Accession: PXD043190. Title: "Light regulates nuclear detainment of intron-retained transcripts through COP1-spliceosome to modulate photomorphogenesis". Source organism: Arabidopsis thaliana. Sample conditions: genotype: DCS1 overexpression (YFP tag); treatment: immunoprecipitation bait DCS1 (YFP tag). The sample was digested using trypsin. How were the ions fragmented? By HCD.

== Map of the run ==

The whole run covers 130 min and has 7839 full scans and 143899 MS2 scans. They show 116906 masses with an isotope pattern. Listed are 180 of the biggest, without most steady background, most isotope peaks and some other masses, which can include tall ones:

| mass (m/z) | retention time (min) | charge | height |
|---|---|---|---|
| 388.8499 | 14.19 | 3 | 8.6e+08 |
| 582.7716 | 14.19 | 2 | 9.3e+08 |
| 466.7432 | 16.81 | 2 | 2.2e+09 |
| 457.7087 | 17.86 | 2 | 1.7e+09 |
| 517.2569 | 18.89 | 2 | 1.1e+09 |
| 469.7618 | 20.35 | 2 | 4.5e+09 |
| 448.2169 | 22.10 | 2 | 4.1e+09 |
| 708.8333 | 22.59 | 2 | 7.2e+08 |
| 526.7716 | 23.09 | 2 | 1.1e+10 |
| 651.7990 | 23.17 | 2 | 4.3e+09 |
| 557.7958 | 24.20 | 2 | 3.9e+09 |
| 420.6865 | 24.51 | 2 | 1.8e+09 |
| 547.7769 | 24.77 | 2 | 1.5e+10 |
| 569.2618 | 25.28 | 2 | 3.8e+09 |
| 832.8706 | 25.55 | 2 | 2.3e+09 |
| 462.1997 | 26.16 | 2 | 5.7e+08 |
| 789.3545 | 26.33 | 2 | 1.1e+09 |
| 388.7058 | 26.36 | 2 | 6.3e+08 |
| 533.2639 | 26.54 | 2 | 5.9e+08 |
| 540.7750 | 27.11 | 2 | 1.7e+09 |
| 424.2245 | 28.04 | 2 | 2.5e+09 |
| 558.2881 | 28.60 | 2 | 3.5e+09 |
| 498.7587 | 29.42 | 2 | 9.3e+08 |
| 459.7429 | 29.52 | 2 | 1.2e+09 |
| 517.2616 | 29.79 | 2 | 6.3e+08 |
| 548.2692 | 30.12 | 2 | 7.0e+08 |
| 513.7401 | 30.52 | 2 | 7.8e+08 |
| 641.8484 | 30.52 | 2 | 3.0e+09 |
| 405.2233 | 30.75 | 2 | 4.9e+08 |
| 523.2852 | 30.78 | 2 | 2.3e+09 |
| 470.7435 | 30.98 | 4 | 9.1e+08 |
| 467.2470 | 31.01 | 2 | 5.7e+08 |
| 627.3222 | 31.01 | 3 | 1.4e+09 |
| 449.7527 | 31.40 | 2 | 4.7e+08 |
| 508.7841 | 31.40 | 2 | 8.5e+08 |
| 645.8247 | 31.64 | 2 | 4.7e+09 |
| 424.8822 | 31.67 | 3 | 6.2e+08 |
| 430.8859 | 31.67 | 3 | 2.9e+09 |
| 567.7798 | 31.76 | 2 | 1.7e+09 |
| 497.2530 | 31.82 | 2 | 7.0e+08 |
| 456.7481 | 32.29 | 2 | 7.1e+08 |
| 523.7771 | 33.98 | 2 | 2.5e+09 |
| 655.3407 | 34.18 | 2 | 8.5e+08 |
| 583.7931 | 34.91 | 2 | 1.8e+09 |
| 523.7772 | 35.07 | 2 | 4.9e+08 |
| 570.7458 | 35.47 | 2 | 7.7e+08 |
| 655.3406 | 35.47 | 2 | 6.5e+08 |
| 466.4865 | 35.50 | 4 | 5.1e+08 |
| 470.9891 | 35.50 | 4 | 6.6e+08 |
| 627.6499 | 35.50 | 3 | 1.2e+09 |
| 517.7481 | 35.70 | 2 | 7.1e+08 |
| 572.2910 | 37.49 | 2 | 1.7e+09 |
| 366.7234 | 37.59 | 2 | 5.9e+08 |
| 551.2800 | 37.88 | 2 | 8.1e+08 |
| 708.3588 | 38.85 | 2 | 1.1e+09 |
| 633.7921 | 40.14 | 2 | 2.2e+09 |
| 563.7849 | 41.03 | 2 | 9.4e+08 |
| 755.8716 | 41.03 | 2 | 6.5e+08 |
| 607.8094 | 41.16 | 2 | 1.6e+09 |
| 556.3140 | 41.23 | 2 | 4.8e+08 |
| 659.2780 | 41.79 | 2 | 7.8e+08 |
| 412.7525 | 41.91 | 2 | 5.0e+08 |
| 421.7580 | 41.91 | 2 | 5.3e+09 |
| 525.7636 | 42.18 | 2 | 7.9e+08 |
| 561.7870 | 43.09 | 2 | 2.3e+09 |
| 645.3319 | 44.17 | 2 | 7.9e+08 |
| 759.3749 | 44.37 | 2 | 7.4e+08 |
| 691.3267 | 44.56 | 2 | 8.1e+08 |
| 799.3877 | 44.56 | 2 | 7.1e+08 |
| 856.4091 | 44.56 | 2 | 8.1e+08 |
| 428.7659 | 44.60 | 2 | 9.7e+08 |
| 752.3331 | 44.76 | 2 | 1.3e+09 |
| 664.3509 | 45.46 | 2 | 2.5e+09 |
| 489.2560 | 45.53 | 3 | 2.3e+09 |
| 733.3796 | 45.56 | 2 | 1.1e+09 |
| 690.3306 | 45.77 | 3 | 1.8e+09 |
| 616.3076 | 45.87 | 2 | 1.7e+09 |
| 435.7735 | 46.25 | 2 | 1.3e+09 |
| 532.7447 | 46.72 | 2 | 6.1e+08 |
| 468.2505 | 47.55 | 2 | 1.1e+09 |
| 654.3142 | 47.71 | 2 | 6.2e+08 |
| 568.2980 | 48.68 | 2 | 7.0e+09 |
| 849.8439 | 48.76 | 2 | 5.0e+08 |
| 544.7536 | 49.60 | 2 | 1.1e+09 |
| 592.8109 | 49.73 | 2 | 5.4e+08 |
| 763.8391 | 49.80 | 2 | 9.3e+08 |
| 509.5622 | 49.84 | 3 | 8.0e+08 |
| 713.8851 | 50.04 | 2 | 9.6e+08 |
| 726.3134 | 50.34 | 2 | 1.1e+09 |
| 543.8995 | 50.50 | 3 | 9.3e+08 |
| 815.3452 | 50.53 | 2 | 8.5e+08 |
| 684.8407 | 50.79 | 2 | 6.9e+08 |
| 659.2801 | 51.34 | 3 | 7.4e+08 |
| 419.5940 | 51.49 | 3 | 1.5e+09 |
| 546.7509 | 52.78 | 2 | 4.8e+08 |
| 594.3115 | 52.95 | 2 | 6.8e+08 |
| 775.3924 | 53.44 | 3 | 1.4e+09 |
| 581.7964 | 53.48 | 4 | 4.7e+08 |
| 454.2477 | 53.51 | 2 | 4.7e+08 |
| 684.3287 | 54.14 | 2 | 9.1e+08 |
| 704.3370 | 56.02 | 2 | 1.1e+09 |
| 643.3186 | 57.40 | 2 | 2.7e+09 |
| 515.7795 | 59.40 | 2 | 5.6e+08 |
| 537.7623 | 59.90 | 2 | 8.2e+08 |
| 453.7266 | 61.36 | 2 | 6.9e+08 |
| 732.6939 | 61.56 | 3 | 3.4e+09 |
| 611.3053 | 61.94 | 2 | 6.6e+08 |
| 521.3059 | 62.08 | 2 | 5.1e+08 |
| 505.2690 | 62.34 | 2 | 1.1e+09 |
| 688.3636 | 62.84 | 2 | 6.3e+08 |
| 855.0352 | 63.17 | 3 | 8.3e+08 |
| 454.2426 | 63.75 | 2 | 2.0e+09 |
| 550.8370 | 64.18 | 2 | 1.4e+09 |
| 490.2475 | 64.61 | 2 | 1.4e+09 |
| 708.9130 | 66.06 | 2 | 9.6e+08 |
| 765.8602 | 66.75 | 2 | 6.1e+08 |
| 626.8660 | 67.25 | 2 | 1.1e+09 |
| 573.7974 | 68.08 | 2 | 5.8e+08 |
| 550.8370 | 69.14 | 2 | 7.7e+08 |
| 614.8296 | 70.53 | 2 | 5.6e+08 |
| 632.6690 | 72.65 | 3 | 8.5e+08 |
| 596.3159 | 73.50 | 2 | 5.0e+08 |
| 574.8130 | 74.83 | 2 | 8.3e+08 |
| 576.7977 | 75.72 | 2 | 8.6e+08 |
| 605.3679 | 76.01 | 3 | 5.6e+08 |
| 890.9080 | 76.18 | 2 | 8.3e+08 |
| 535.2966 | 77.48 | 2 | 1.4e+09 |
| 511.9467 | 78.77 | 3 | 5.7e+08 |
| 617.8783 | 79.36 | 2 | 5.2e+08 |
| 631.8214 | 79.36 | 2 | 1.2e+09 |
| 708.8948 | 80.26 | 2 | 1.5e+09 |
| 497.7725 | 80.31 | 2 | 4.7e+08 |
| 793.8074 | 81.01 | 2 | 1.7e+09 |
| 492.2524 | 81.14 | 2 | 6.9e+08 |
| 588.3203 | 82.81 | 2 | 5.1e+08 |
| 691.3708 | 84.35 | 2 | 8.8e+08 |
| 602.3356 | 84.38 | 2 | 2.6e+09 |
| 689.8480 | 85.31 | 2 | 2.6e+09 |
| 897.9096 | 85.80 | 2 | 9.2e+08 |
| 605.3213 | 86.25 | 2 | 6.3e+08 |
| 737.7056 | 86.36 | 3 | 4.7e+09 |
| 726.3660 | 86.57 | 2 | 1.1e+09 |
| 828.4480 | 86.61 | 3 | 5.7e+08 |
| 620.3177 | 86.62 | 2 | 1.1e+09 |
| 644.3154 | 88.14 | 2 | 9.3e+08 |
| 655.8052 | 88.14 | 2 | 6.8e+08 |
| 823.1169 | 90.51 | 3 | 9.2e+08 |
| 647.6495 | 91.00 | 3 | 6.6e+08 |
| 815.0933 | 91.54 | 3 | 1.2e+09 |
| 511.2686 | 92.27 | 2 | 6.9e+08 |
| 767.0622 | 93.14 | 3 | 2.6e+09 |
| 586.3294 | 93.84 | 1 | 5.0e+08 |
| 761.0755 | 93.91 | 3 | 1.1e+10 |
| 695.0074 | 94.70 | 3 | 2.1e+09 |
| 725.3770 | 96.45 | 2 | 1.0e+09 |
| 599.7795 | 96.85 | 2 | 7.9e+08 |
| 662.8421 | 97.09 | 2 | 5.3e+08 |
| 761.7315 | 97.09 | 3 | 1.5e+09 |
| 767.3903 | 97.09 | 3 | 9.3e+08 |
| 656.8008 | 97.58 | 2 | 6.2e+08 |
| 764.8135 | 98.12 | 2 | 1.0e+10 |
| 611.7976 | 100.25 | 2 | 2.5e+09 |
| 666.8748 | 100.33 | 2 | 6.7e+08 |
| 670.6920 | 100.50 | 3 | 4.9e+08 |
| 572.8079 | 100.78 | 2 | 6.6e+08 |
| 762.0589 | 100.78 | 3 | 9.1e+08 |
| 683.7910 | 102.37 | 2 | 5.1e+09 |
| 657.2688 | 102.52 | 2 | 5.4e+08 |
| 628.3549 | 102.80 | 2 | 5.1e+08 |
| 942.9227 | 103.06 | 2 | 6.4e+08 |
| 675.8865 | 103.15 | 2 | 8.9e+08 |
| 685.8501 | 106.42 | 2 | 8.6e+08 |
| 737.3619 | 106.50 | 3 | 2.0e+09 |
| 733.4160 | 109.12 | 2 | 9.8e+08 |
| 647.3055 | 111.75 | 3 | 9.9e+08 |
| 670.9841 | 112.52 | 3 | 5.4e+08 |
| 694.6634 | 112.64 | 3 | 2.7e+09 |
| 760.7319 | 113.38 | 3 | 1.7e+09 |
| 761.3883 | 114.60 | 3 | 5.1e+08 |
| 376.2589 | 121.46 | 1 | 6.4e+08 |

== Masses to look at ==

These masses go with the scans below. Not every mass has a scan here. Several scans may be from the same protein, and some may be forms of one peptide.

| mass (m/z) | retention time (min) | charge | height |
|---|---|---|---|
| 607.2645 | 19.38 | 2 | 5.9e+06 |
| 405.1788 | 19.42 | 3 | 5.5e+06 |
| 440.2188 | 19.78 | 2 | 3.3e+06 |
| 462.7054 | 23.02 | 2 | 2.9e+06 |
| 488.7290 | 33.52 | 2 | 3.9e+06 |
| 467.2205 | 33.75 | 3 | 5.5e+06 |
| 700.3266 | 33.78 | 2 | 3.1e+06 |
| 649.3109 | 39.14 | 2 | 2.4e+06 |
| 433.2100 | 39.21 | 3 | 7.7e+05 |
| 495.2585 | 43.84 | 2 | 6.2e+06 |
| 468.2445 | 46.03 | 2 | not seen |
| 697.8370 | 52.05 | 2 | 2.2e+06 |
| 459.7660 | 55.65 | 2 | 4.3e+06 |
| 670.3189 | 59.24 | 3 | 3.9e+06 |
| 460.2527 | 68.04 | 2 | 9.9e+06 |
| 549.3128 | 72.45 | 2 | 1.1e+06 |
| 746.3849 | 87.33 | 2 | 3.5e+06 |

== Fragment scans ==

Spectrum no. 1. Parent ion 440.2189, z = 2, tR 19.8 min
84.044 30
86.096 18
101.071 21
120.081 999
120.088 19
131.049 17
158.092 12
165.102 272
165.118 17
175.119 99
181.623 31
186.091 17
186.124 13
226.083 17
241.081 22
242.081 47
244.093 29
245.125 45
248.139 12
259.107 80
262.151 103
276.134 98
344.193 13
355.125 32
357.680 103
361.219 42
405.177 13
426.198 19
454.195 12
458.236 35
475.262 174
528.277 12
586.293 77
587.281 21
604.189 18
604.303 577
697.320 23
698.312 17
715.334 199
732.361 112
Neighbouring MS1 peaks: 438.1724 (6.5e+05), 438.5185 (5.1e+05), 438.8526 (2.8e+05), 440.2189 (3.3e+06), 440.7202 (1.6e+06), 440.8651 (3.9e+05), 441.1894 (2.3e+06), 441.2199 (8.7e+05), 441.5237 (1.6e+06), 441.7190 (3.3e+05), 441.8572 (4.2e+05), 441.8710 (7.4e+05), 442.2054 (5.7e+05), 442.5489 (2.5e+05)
Peak labels:
175.119: y1
262.151: y2
361.219: y3
475.262: y4
604.303: y5
732.361: y6
276.134: b2
405.177: b3
158.092: y1-NH3
245.125: y2-NH3
344.193: y3-NH3
458.236: y4-NH3
586.293: y5-H2O
587.281: y5-NH3
715.334: y6-NH3
357.680: y6-H2O²⁺
259.107: b2-NH3
248.139: a2
226.083: int. EN-H2O
244.093: int. EN
84.044: imm E-H2O
101.071: imm Q
120.081: imm F
Best candidate: FQENVSR
Reliability: 99%

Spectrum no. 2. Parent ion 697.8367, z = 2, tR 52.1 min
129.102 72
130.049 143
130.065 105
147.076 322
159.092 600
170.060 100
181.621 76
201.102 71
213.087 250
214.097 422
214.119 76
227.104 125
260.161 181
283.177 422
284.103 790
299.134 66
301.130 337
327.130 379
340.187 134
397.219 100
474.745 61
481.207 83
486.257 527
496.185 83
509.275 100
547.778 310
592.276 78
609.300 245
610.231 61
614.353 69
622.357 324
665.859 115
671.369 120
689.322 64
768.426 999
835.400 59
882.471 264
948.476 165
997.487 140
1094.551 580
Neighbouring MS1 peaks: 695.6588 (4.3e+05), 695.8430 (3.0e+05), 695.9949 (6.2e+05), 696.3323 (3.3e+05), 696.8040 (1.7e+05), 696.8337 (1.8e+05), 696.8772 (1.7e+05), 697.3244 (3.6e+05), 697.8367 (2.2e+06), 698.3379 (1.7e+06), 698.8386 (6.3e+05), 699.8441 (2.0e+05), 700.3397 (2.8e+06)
Peak labels:
147.076: y1
260.161: y2
486.257: y4
614.353: y5
671.369: y6
768.426: y7
882.471: y8
997.487: y9
1094.551: y10
547.778: y10²⁺
301.130: b2
130.049: y1-NH3
284.103: b2-NH3
496.185: b4-NH3
610.231: b5-NH3
689.322: prec-NH3²⁺
213.087: int. PD
227.104: int. PE
283.177: int. PGK
327.130: int. NPD
340.187: int. PEL
397.219: int. NPGK
481.207: int. PDNPG
509.275: int. PGKPE
609.300: int. PDNPGK
622.357: int. PGKPEL
159.092: imm W
Best candidate: WNPDNPGKPELQ
Reliability: 99%

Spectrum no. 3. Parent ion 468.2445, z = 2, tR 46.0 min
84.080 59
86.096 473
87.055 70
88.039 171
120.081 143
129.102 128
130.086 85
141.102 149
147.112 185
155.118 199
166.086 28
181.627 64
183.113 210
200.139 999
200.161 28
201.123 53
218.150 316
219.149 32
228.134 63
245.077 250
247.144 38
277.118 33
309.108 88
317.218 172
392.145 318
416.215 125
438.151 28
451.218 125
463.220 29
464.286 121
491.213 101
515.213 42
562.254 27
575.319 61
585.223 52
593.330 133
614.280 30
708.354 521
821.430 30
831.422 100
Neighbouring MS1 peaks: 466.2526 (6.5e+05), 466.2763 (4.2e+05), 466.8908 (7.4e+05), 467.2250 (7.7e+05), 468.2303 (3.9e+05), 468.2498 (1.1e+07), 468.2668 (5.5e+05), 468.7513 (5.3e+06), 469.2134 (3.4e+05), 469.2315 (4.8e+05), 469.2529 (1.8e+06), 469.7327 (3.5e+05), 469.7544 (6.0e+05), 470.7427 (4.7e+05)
Peak labels:
147.112: y1
218.150: y2
317.218: y3
464.286: y4
593.330: y5
708.354: y6
228.134: b2
129.102: y1-H2O
130.086: y1-NH3
201.123: y2-NH3
575.319: y5-H2O
87.055: a1
200.139: a2
219.149: int. FV-CO
245.077: int. DE
247.144: int. FV
277.118: int. EF
392.145: int. DEF
491.213: int. DEFV
84.080: imm K-NH3
86.096: imm L/I
88.039: imm D
120.081: imm F
Best candidate: NIDEFVAK
Reliability: 99%

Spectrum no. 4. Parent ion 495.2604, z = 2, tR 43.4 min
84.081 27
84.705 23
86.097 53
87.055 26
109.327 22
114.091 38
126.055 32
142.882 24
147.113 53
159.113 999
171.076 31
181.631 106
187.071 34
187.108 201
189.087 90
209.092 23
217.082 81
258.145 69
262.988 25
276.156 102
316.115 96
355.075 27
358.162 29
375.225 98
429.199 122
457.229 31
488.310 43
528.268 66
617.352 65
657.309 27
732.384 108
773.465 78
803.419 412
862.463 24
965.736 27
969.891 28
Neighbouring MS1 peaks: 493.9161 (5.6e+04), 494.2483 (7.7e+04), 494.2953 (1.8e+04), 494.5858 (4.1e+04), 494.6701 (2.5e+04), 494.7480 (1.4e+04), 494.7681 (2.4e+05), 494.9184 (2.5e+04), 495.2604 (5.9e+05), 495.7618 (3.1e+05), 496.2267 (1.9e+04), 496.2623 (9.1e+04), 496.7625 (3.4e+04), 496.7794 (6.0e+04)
Peak labels:
147.113: y1
276.156: y2
375.225: y3
488.310: y4
617.352: y5
732.384: y6
803.419: y7
187.108: b2
258.145: b3
159.113: a2
187.071: int. AD
316.115: int. ADE
358.162: int. DEL
429.199: int. ADEL
457.229: int. DELV
84.081: imm K-NH3
86.097: imm L/I
Best candidate: SVADELVEK
Reliability: 99%

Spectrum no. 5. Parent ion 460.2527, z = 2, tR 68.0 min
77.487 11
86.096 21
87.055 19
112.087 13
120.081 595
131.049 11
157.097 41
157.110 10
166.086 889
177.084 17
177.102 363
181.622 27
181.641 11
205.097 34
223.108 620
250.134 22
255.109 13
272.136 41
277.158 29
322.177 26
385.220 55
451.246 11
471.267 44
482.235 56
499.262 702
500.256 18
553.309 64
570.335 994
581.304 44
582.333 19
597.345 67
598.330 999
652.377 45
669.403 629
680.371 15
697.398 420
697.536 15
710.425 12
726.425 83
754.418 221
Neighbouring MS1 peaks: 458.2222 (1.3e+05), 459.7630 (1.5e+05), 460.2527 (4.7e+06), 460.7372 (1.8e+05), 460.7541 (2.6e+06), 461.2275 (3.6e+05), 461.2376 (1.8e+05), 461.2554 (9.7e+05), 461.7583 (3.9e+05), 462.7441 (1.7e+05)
Peak labels:
166.086: y1
223.108: y2
322.177: y3
272.136: b2
385.220: b3
499.262: b4
250.134: b4²⁺
598.330: b5
697.398: b6
754.418: b7
205.097: y2-H2O
255.109: b2-NH3
482.235: b4-NH3
581.304: b5-NH3
680.371: b6-NH3
471.267: a4
570.335: a5
669.403: a6
726.425: a7
451.246: prec-H2O²⁺
157.097: int. VG
86.096: imm L/I
87.055: imm N
112.087: imm R-NH3
120.081: imm F
Best candidate: RDLNVVGF
Reliability: 99%

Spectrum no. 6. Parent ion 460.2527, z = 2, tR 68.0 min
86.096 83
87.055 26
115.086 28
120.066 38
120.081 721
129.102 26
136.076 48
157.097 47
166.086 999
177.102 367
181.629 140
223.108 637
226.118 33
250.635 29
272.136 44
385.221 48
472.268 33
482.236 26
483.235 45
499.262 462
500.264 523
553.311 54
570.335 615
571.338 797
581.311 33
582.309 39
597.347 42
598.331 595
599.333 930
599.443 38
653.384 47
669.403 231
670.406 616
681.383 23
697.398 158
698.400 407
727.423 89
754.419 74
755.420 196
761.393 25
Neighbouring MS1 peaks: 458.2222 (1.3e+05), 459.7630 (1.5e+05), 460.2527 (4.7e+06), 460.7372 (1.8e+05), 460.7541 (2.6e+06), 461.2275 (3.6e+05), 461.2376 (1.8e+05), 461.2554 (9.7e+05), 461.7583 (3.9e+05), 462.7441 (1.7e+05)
Same precursor as scan 5 and at about the same time. Recurring here: scan 5's b2, b3, b4, b5, b6, b7, y1 and y2.
Peak labels:
166.086: y1
223.108: y2
272.136: b2
385.221: b3
499.262: b4
598.331: b5
697.398: b6
754.419: b7
482.236: b4-NH3
570.335: a5
669.403: a6
129.102: int. VG-CO
157.097: int. VG
86.096: imm L/I
87.055: imm N
120.081: imm F
Best candidate: RDLNVVGF
Reliability: 99%

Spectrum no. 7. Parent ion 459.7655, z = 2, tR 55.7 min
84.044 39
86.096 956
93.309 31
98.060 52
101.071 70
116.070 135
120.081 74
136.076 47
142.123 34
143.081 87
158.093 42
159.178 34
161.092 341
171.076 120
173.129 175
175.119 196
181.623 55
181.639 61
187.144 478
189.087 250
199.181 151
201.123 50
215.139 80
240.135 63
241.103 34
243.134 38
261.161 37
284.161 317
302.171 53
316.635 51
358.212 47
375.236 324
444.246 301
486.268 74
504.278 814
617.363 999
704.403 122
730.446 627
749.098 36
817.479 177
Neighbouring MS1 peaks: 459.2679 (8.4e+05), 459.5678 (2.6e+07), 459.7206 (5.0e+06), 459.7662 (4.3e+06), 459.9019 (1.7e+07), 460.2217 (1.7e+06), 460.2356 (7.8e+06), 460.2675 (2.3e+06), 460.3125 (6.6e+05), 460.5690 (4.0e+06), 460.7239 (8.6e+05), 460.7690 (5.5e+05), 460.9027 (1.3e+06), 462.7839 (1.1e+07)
Peak labels:
175.119: y1
375.236: y3
504.278: y4
617.363: y5
730.446: y6
817.479: y7
189.087: b2
302.171: b3
158.093: y1-NH3
358.212: y3-NH3
486.268: y4-H2O
171.076: b2-H2O
284.161: b3-H2O
161.092: a2
173.129: int. SL-CO
201.123: int. SL
215.139: int. IE-CO
243.134: int. IE
84.044: imm E-H2O
86.096: imm L/I
Best candidate: TSLIESIR
Reliability: 99%

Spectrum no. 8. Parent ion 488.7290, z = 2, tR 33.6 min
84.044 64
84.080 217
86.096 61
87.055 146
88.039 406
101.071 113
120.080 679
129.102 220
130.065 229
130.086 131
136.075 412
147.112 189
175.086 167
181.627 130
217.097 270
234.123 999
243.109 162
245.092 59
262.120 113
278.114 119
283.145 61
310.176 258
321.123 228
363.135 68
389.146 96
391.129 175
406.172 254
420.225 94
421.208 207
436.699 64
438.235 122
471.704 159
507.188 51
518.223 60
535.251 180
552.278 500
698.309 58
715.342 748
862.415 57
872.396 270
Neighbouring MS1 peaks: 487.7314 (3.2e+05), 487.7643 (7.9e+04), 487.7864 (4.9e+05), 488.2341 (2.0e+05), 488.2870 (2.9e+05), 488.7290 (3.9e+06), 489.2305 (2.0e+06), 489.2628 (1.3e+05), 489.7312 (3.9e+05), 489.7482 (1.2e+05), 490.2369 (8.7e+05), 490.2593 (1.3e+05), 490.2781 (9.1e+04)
Peak labels:
147.112: y1
310.176: y2
438.235: y3
552.278: y4
715.342: y5
862.415: y6
262.120: b2
129.102: y1-H2O
130.086: y1-NH3
420.225: y3-H2O
421.208: y3-NH3
535.251: y4-NH3
698.309: y5-NH3
245.092: b2-NH3
87.055: a1
234.123: a2
243.109: int. NQ
278.114: int. YN
406.172: int. YNQ
84.044: imm Q-NH3
84.080: imm K-NH3
101.071: imm Q
120.080: imm F
136.075: imm Y
Best candidate: NFYNQYK
Reliability: 99%

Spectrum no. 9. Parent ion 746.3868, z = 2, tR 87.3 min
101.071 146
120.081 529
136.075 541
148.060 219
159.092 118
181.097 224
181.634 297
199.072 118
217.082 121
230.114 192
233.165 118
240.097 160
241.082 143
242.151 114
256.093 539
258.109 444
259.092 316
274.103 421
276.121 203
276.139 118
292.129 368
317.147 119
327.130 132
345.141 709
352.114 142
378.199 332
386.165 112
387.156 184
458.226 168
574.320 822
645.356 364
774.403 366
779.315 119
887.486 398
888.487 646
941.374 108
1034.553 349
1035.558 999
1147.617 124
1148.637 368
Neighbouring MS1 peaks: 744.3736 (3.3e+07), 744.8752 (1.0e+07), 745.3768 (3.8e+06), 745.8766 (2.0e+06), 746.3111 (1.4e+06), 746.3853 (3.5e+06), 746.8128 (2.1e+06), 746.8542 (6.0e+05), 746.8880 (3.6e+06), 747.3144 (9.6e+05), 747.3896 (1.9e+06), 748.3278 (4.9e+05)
Peak labels:
378.199: y4
574.320: y6
645.356: y7
774.403: y8
887.486: y9
1034.553: y10
217.082: b2
274.103: b3
345.141: b4
458.226: b5
199.072: b2-H2O
256.093: b3-H2O
327.130: b4-H2O
317.147: a4
230.114: int. TGA
242.151: int. GAL
120.081: imm F
Best candidate: DTGALFLEAPVSGSK
Reliability: 99%

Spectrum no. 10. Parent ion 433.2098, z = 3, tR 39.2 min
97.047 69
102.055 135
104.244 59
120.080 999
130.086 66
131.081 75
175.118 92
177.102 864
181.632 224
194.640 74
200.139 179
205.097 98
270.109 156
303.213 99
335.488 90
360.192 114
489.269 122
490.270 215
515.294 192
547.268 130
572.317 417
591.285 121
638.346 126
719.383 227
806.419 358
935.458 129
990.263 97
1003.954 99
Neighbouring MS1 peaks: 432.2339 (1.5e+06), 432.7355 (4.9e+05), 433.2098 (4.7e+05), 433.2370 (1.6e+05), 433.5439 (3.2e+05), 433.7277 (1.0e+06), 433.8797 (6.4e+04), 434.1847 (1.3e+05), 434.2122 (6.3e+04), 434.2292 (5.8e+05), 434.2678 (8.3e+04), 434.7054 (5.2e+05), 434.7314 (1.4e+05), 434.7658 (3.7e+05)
Peak labels:
303.213: y2
515.294: y4
572.317: y5
719.383: y6
360.192: y6²⁺
806.419: y7
935.458: y8
547.268: y10²⁺
205.097: b2
130.086: y1-NH3
177.102: a2
270.109: int. GPD
102.055: imm E
120.080: imm F
Best candidate: GFGTESFGPDRK
Reliability: 99%

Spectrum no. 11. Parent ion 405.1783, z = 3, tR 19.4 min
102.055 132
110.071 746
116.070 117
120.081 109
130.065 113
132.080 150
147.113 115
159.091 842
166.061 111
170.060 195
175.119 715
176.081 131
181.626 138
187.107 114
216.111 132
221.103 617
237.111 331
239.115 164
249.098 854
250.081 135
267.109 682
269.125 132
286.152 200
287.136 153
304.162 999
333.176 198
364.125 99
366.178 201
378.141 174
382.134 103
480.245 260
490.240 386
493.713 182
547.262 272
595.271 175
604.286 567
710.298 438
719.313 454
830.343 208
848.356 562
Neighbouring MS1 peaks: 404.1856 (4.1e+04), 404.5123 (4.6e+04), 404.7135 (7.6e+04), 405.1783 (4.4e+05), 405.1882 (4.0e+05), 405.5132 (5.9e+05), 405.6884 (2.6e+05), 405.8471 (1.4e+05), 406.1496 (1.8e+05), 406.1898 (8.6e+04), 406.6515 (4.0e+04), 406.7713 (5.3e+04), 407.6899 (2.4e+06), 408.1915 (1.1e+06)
Peak labels:
175.119: y1
304.162: y2
490.240: y3
547.262: y4
604.286: y5
719.313: y6
848.356: y7
366.178: b3
286.152: y2-H2O
287.136: y2-NH3
237.111: y3-NH3²⁺
830.343: y7-H2O
239.115: int. EH-CO
249.098: int. EH-H2O
267.109: int. EH
364.125: int. HED-H2O
382.134: int. HED
102.055: imm E
110.071: imm H
159.091: imm W
Best candidate: VEHEDGGWER
Reliability: 99%

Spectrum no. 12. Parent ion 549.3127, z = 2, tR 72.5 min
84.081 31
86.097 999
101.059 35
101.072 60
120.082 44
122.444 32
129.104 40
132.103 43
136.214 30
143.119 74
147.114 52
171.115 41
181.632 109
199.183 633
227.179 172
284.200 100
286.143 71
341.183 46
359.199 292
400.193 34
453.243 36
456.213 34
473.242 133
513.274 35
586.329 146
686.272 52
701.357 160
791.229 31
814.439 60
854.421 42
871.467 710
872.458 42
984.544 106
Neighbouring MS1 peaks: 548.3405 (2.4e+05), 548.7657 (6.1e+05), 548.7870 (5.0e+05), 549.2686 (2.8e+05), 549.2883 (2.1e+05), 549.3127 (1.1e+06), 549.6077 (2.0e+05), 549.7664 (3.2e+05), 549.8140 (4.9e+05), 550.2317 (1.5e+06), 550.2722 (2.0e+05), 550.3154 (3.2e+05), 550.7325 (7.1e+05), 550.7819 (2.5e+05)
Peak labels:
147.114: y1
359.199: y3
473.242: y4
586.329: y5
701.357: y6
814.439: y7
871.467: y8
984.544: y9
227.179: b2
284.200: b3
129.104: y1-H2O
341.183: y3-H2O
456.213: y4-NH3
199.183: a2
143.119: int. IG-CO
171.115: int. IG
286.143: int. GID
84.081: imm K-NH3
86.097: imm L/I
Best candidate: IIGIDINPDK
Reliability: 99%

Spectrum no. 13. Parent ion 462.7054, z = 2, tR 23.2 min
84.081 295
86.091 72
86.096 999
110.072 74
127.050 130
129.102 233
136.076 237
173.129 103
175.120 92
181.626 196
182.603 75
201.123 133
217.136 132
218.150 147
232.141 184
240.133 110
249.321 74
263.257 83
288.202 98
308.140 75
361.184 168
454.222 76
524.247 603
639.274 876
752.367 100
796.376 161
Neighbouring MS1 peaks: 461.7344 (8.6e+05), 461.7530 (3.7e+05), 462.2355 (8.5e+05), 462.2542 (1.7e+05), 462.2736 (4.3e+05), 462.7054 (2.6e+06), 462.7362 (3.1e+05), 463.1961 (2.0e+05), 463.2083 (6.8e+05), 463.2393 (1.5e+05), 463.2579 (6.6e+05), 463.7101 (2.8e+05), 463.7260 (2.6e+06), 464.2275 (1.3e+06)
Peak labels:
175.120: y1
232.141: y2
361.184: y3
524.247: y4
639.274: y5
86.096: imm L/I
136.076: imm Y
Best candidate: GDIDYEGR
Reliability: 99%

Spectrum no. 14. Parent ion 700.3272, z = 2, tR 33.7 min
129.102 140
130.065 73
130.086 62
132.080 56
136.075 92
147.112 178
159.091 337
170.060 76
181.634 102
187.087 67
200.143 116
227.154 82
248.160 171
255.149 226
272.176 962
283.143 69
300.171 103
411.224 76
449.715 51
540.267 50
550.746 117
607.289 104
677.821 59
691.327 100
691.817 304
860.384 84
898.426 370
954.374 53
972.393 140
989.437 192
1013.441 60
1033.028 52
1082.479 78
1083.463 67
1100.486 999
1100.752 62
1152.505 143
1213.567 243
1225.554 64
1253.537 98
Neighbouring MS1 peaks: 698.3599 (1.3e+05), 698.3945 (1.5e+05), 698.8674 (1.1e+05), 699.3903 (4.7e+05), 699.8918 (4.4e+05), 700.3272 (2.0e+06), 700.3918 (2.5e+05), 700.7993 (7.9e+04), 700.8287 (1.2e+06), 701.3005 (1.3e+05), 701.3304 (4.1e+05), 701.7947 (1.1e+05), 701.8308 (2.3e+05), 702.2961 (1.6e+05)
Peak labels:
147.112: y1
248.160: y2
411.224: y3
540.267: y4
898.426: y7
449.715: y7²⁺
1013.441: y8
1100.486: y9
550.746: y9²⁺
1213.567: y10
607.289: y10²⁺
300.171: b2
860.384: b7
989.437: b8
1152.505: b9
1253.537: b10
129.102: y1-H2O
130.086: y1-NH3
1082.479: y9-H2O
1083.463: y9-NH3
272.176: a2
1225.554: a10
691.327: prec-H2O²⁺
691.817: prec-NH3²⁺
136.075: imm Y
159.091: imm W
Best candidate: WISDSRDEYTK
Reliability: 99%

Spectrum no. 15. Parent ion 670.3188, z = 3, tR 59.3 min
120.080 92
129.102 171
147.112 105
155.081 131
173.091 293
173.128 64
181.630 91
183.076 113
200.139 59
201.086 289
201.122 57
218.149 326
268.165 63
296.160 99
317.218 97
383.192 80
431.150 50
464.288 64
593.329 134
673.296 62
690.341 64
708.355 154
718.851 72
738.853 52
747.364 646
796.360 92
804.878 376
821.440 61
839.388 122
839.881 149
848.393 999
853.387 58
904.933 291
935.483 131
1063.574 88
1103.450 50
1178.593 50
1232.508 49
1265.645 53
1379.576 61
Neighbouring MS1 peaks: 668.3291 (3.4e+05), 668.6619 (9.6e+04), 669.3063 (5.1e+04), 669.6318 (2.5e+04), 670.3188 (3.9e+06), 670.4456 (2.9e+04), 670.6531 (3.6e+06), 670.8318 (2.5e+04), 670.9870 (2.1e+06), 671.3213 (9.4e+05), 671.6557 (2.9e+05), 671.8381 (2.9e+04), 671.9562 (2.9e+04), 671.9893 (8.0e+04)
Against scan 3, the neutral mass is about 1073.46 Da heavier. Recurring here: that scan's y1, y2, y3, y4, y5 and y6.
Peak labels:
147.112: y1
218.149: y2
317.218: y3
464.288: y4
593.329: y5
708.355: y6
821.440: y7
935.483: y8
1063.574: y9
1178.593: y10
1265.645: y11
690.341: y12²⁺
718.851: y13²⁺
747.364: y14²⁺
804.878: y15²⁺
848.393: y16²⁺
904.933: y17²⁺
201.086: b2
129.102: y1-H2O
200.139: y2-H2O
201.122: y2-NH3
738.853: y14-NH3²⁺
796.360: y15-NH3²⁺
839.388: y16-H2O²⁺
839.881: y16-NH3²⁺
183.076: b2-H2O
296.160: b3-H2O
383.192: b4-H2O
173.091: a2
120.080: imm F
Best candidate: EALSDGGNSDKNIDEFVAK
Reliability: 99%

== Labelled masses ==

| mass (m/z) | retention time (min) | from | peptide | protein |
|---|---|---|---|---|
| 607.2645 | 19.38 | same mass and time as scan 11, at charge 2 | VEHEDGGWER | DNA/RNA-binding protein Alba-like domain-containing protein (A0A654EPD5) |
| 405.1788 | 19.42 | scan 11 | VEHEDGGWER | DNA/RNA-binding protein Alba-like domain-containing protein (A0A654EPD5) |
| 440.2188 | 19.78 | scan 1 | FQENVSR | UGT74D1 |
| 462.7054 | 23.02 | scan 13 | GDIDYEGR | DNA/RNA-binding protein Alba-like domain-containing protein (A0A654EPD5) |
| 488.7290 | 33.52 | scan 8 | NFYNQYK | SDH2-1 (or a close relative) |
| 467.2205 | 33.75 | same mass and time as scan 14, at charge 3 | WISDSRDEYTK | SDH2-1 (or a close relative) |
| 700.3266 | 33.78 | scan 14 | WISDSRDEYTK | SDH2-1 (or a close relative) |
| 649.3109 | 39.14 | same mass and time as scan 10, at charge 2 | GFGTESFGPDRK | E1 ALPHA |
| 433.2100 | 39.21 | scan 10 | GFGTESFGPDRK | E1 ALPHA |
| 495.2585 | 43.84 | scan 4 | SVADELVEK | ALDH11A3 |
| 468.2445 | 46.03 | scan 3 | NIDEFVAK | UGT74D1 |
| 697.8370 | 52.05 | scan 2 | WNPDNPGKPELQ | SDH2-1 (or a close relative) |
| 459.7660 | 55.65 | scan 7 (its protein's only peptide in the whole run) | TSLIESIR | ndhF (rests on one peptide) |
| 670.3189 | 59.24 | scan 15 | EALSDGGNSDKNIDEFVAK | UGT74D1 |
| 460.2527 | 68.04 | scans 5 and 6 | RDLNVVGF | PSAO |
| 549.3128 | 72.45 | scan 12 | IIGIDINPDK | At1g64710 |
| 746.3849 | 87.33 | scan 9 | DTGALFLEAPVSGSK | GLYR2 |

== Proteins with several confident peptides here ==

- Scans 1, 3 and 15: 3 peptides of UDP-glycosyltransferase 74D1 (UGT74D1, Q9SKC5). These scans cover residues 89-95 and 435-453 of its 456 residues.
- Scans 2, 8 and 14: 3 peptides of Succinate dehydrogenase [ubiquinone] iron-sulfur subunit 1, mitochondrial (SDH2-1, Q8LBZ7). These scans cover residues 57-68, 153-159 and 226-236 of its 279 residues. Each could also come from a close relative.
- Scans 11 and 13: 2 peptides of DNA/RNA-binding protein Alba-like domain-containing protein (AN1_LOCUS6637, A0A654EPD5). These scans cover residues 137-144 and 175-184 of its 350 residues.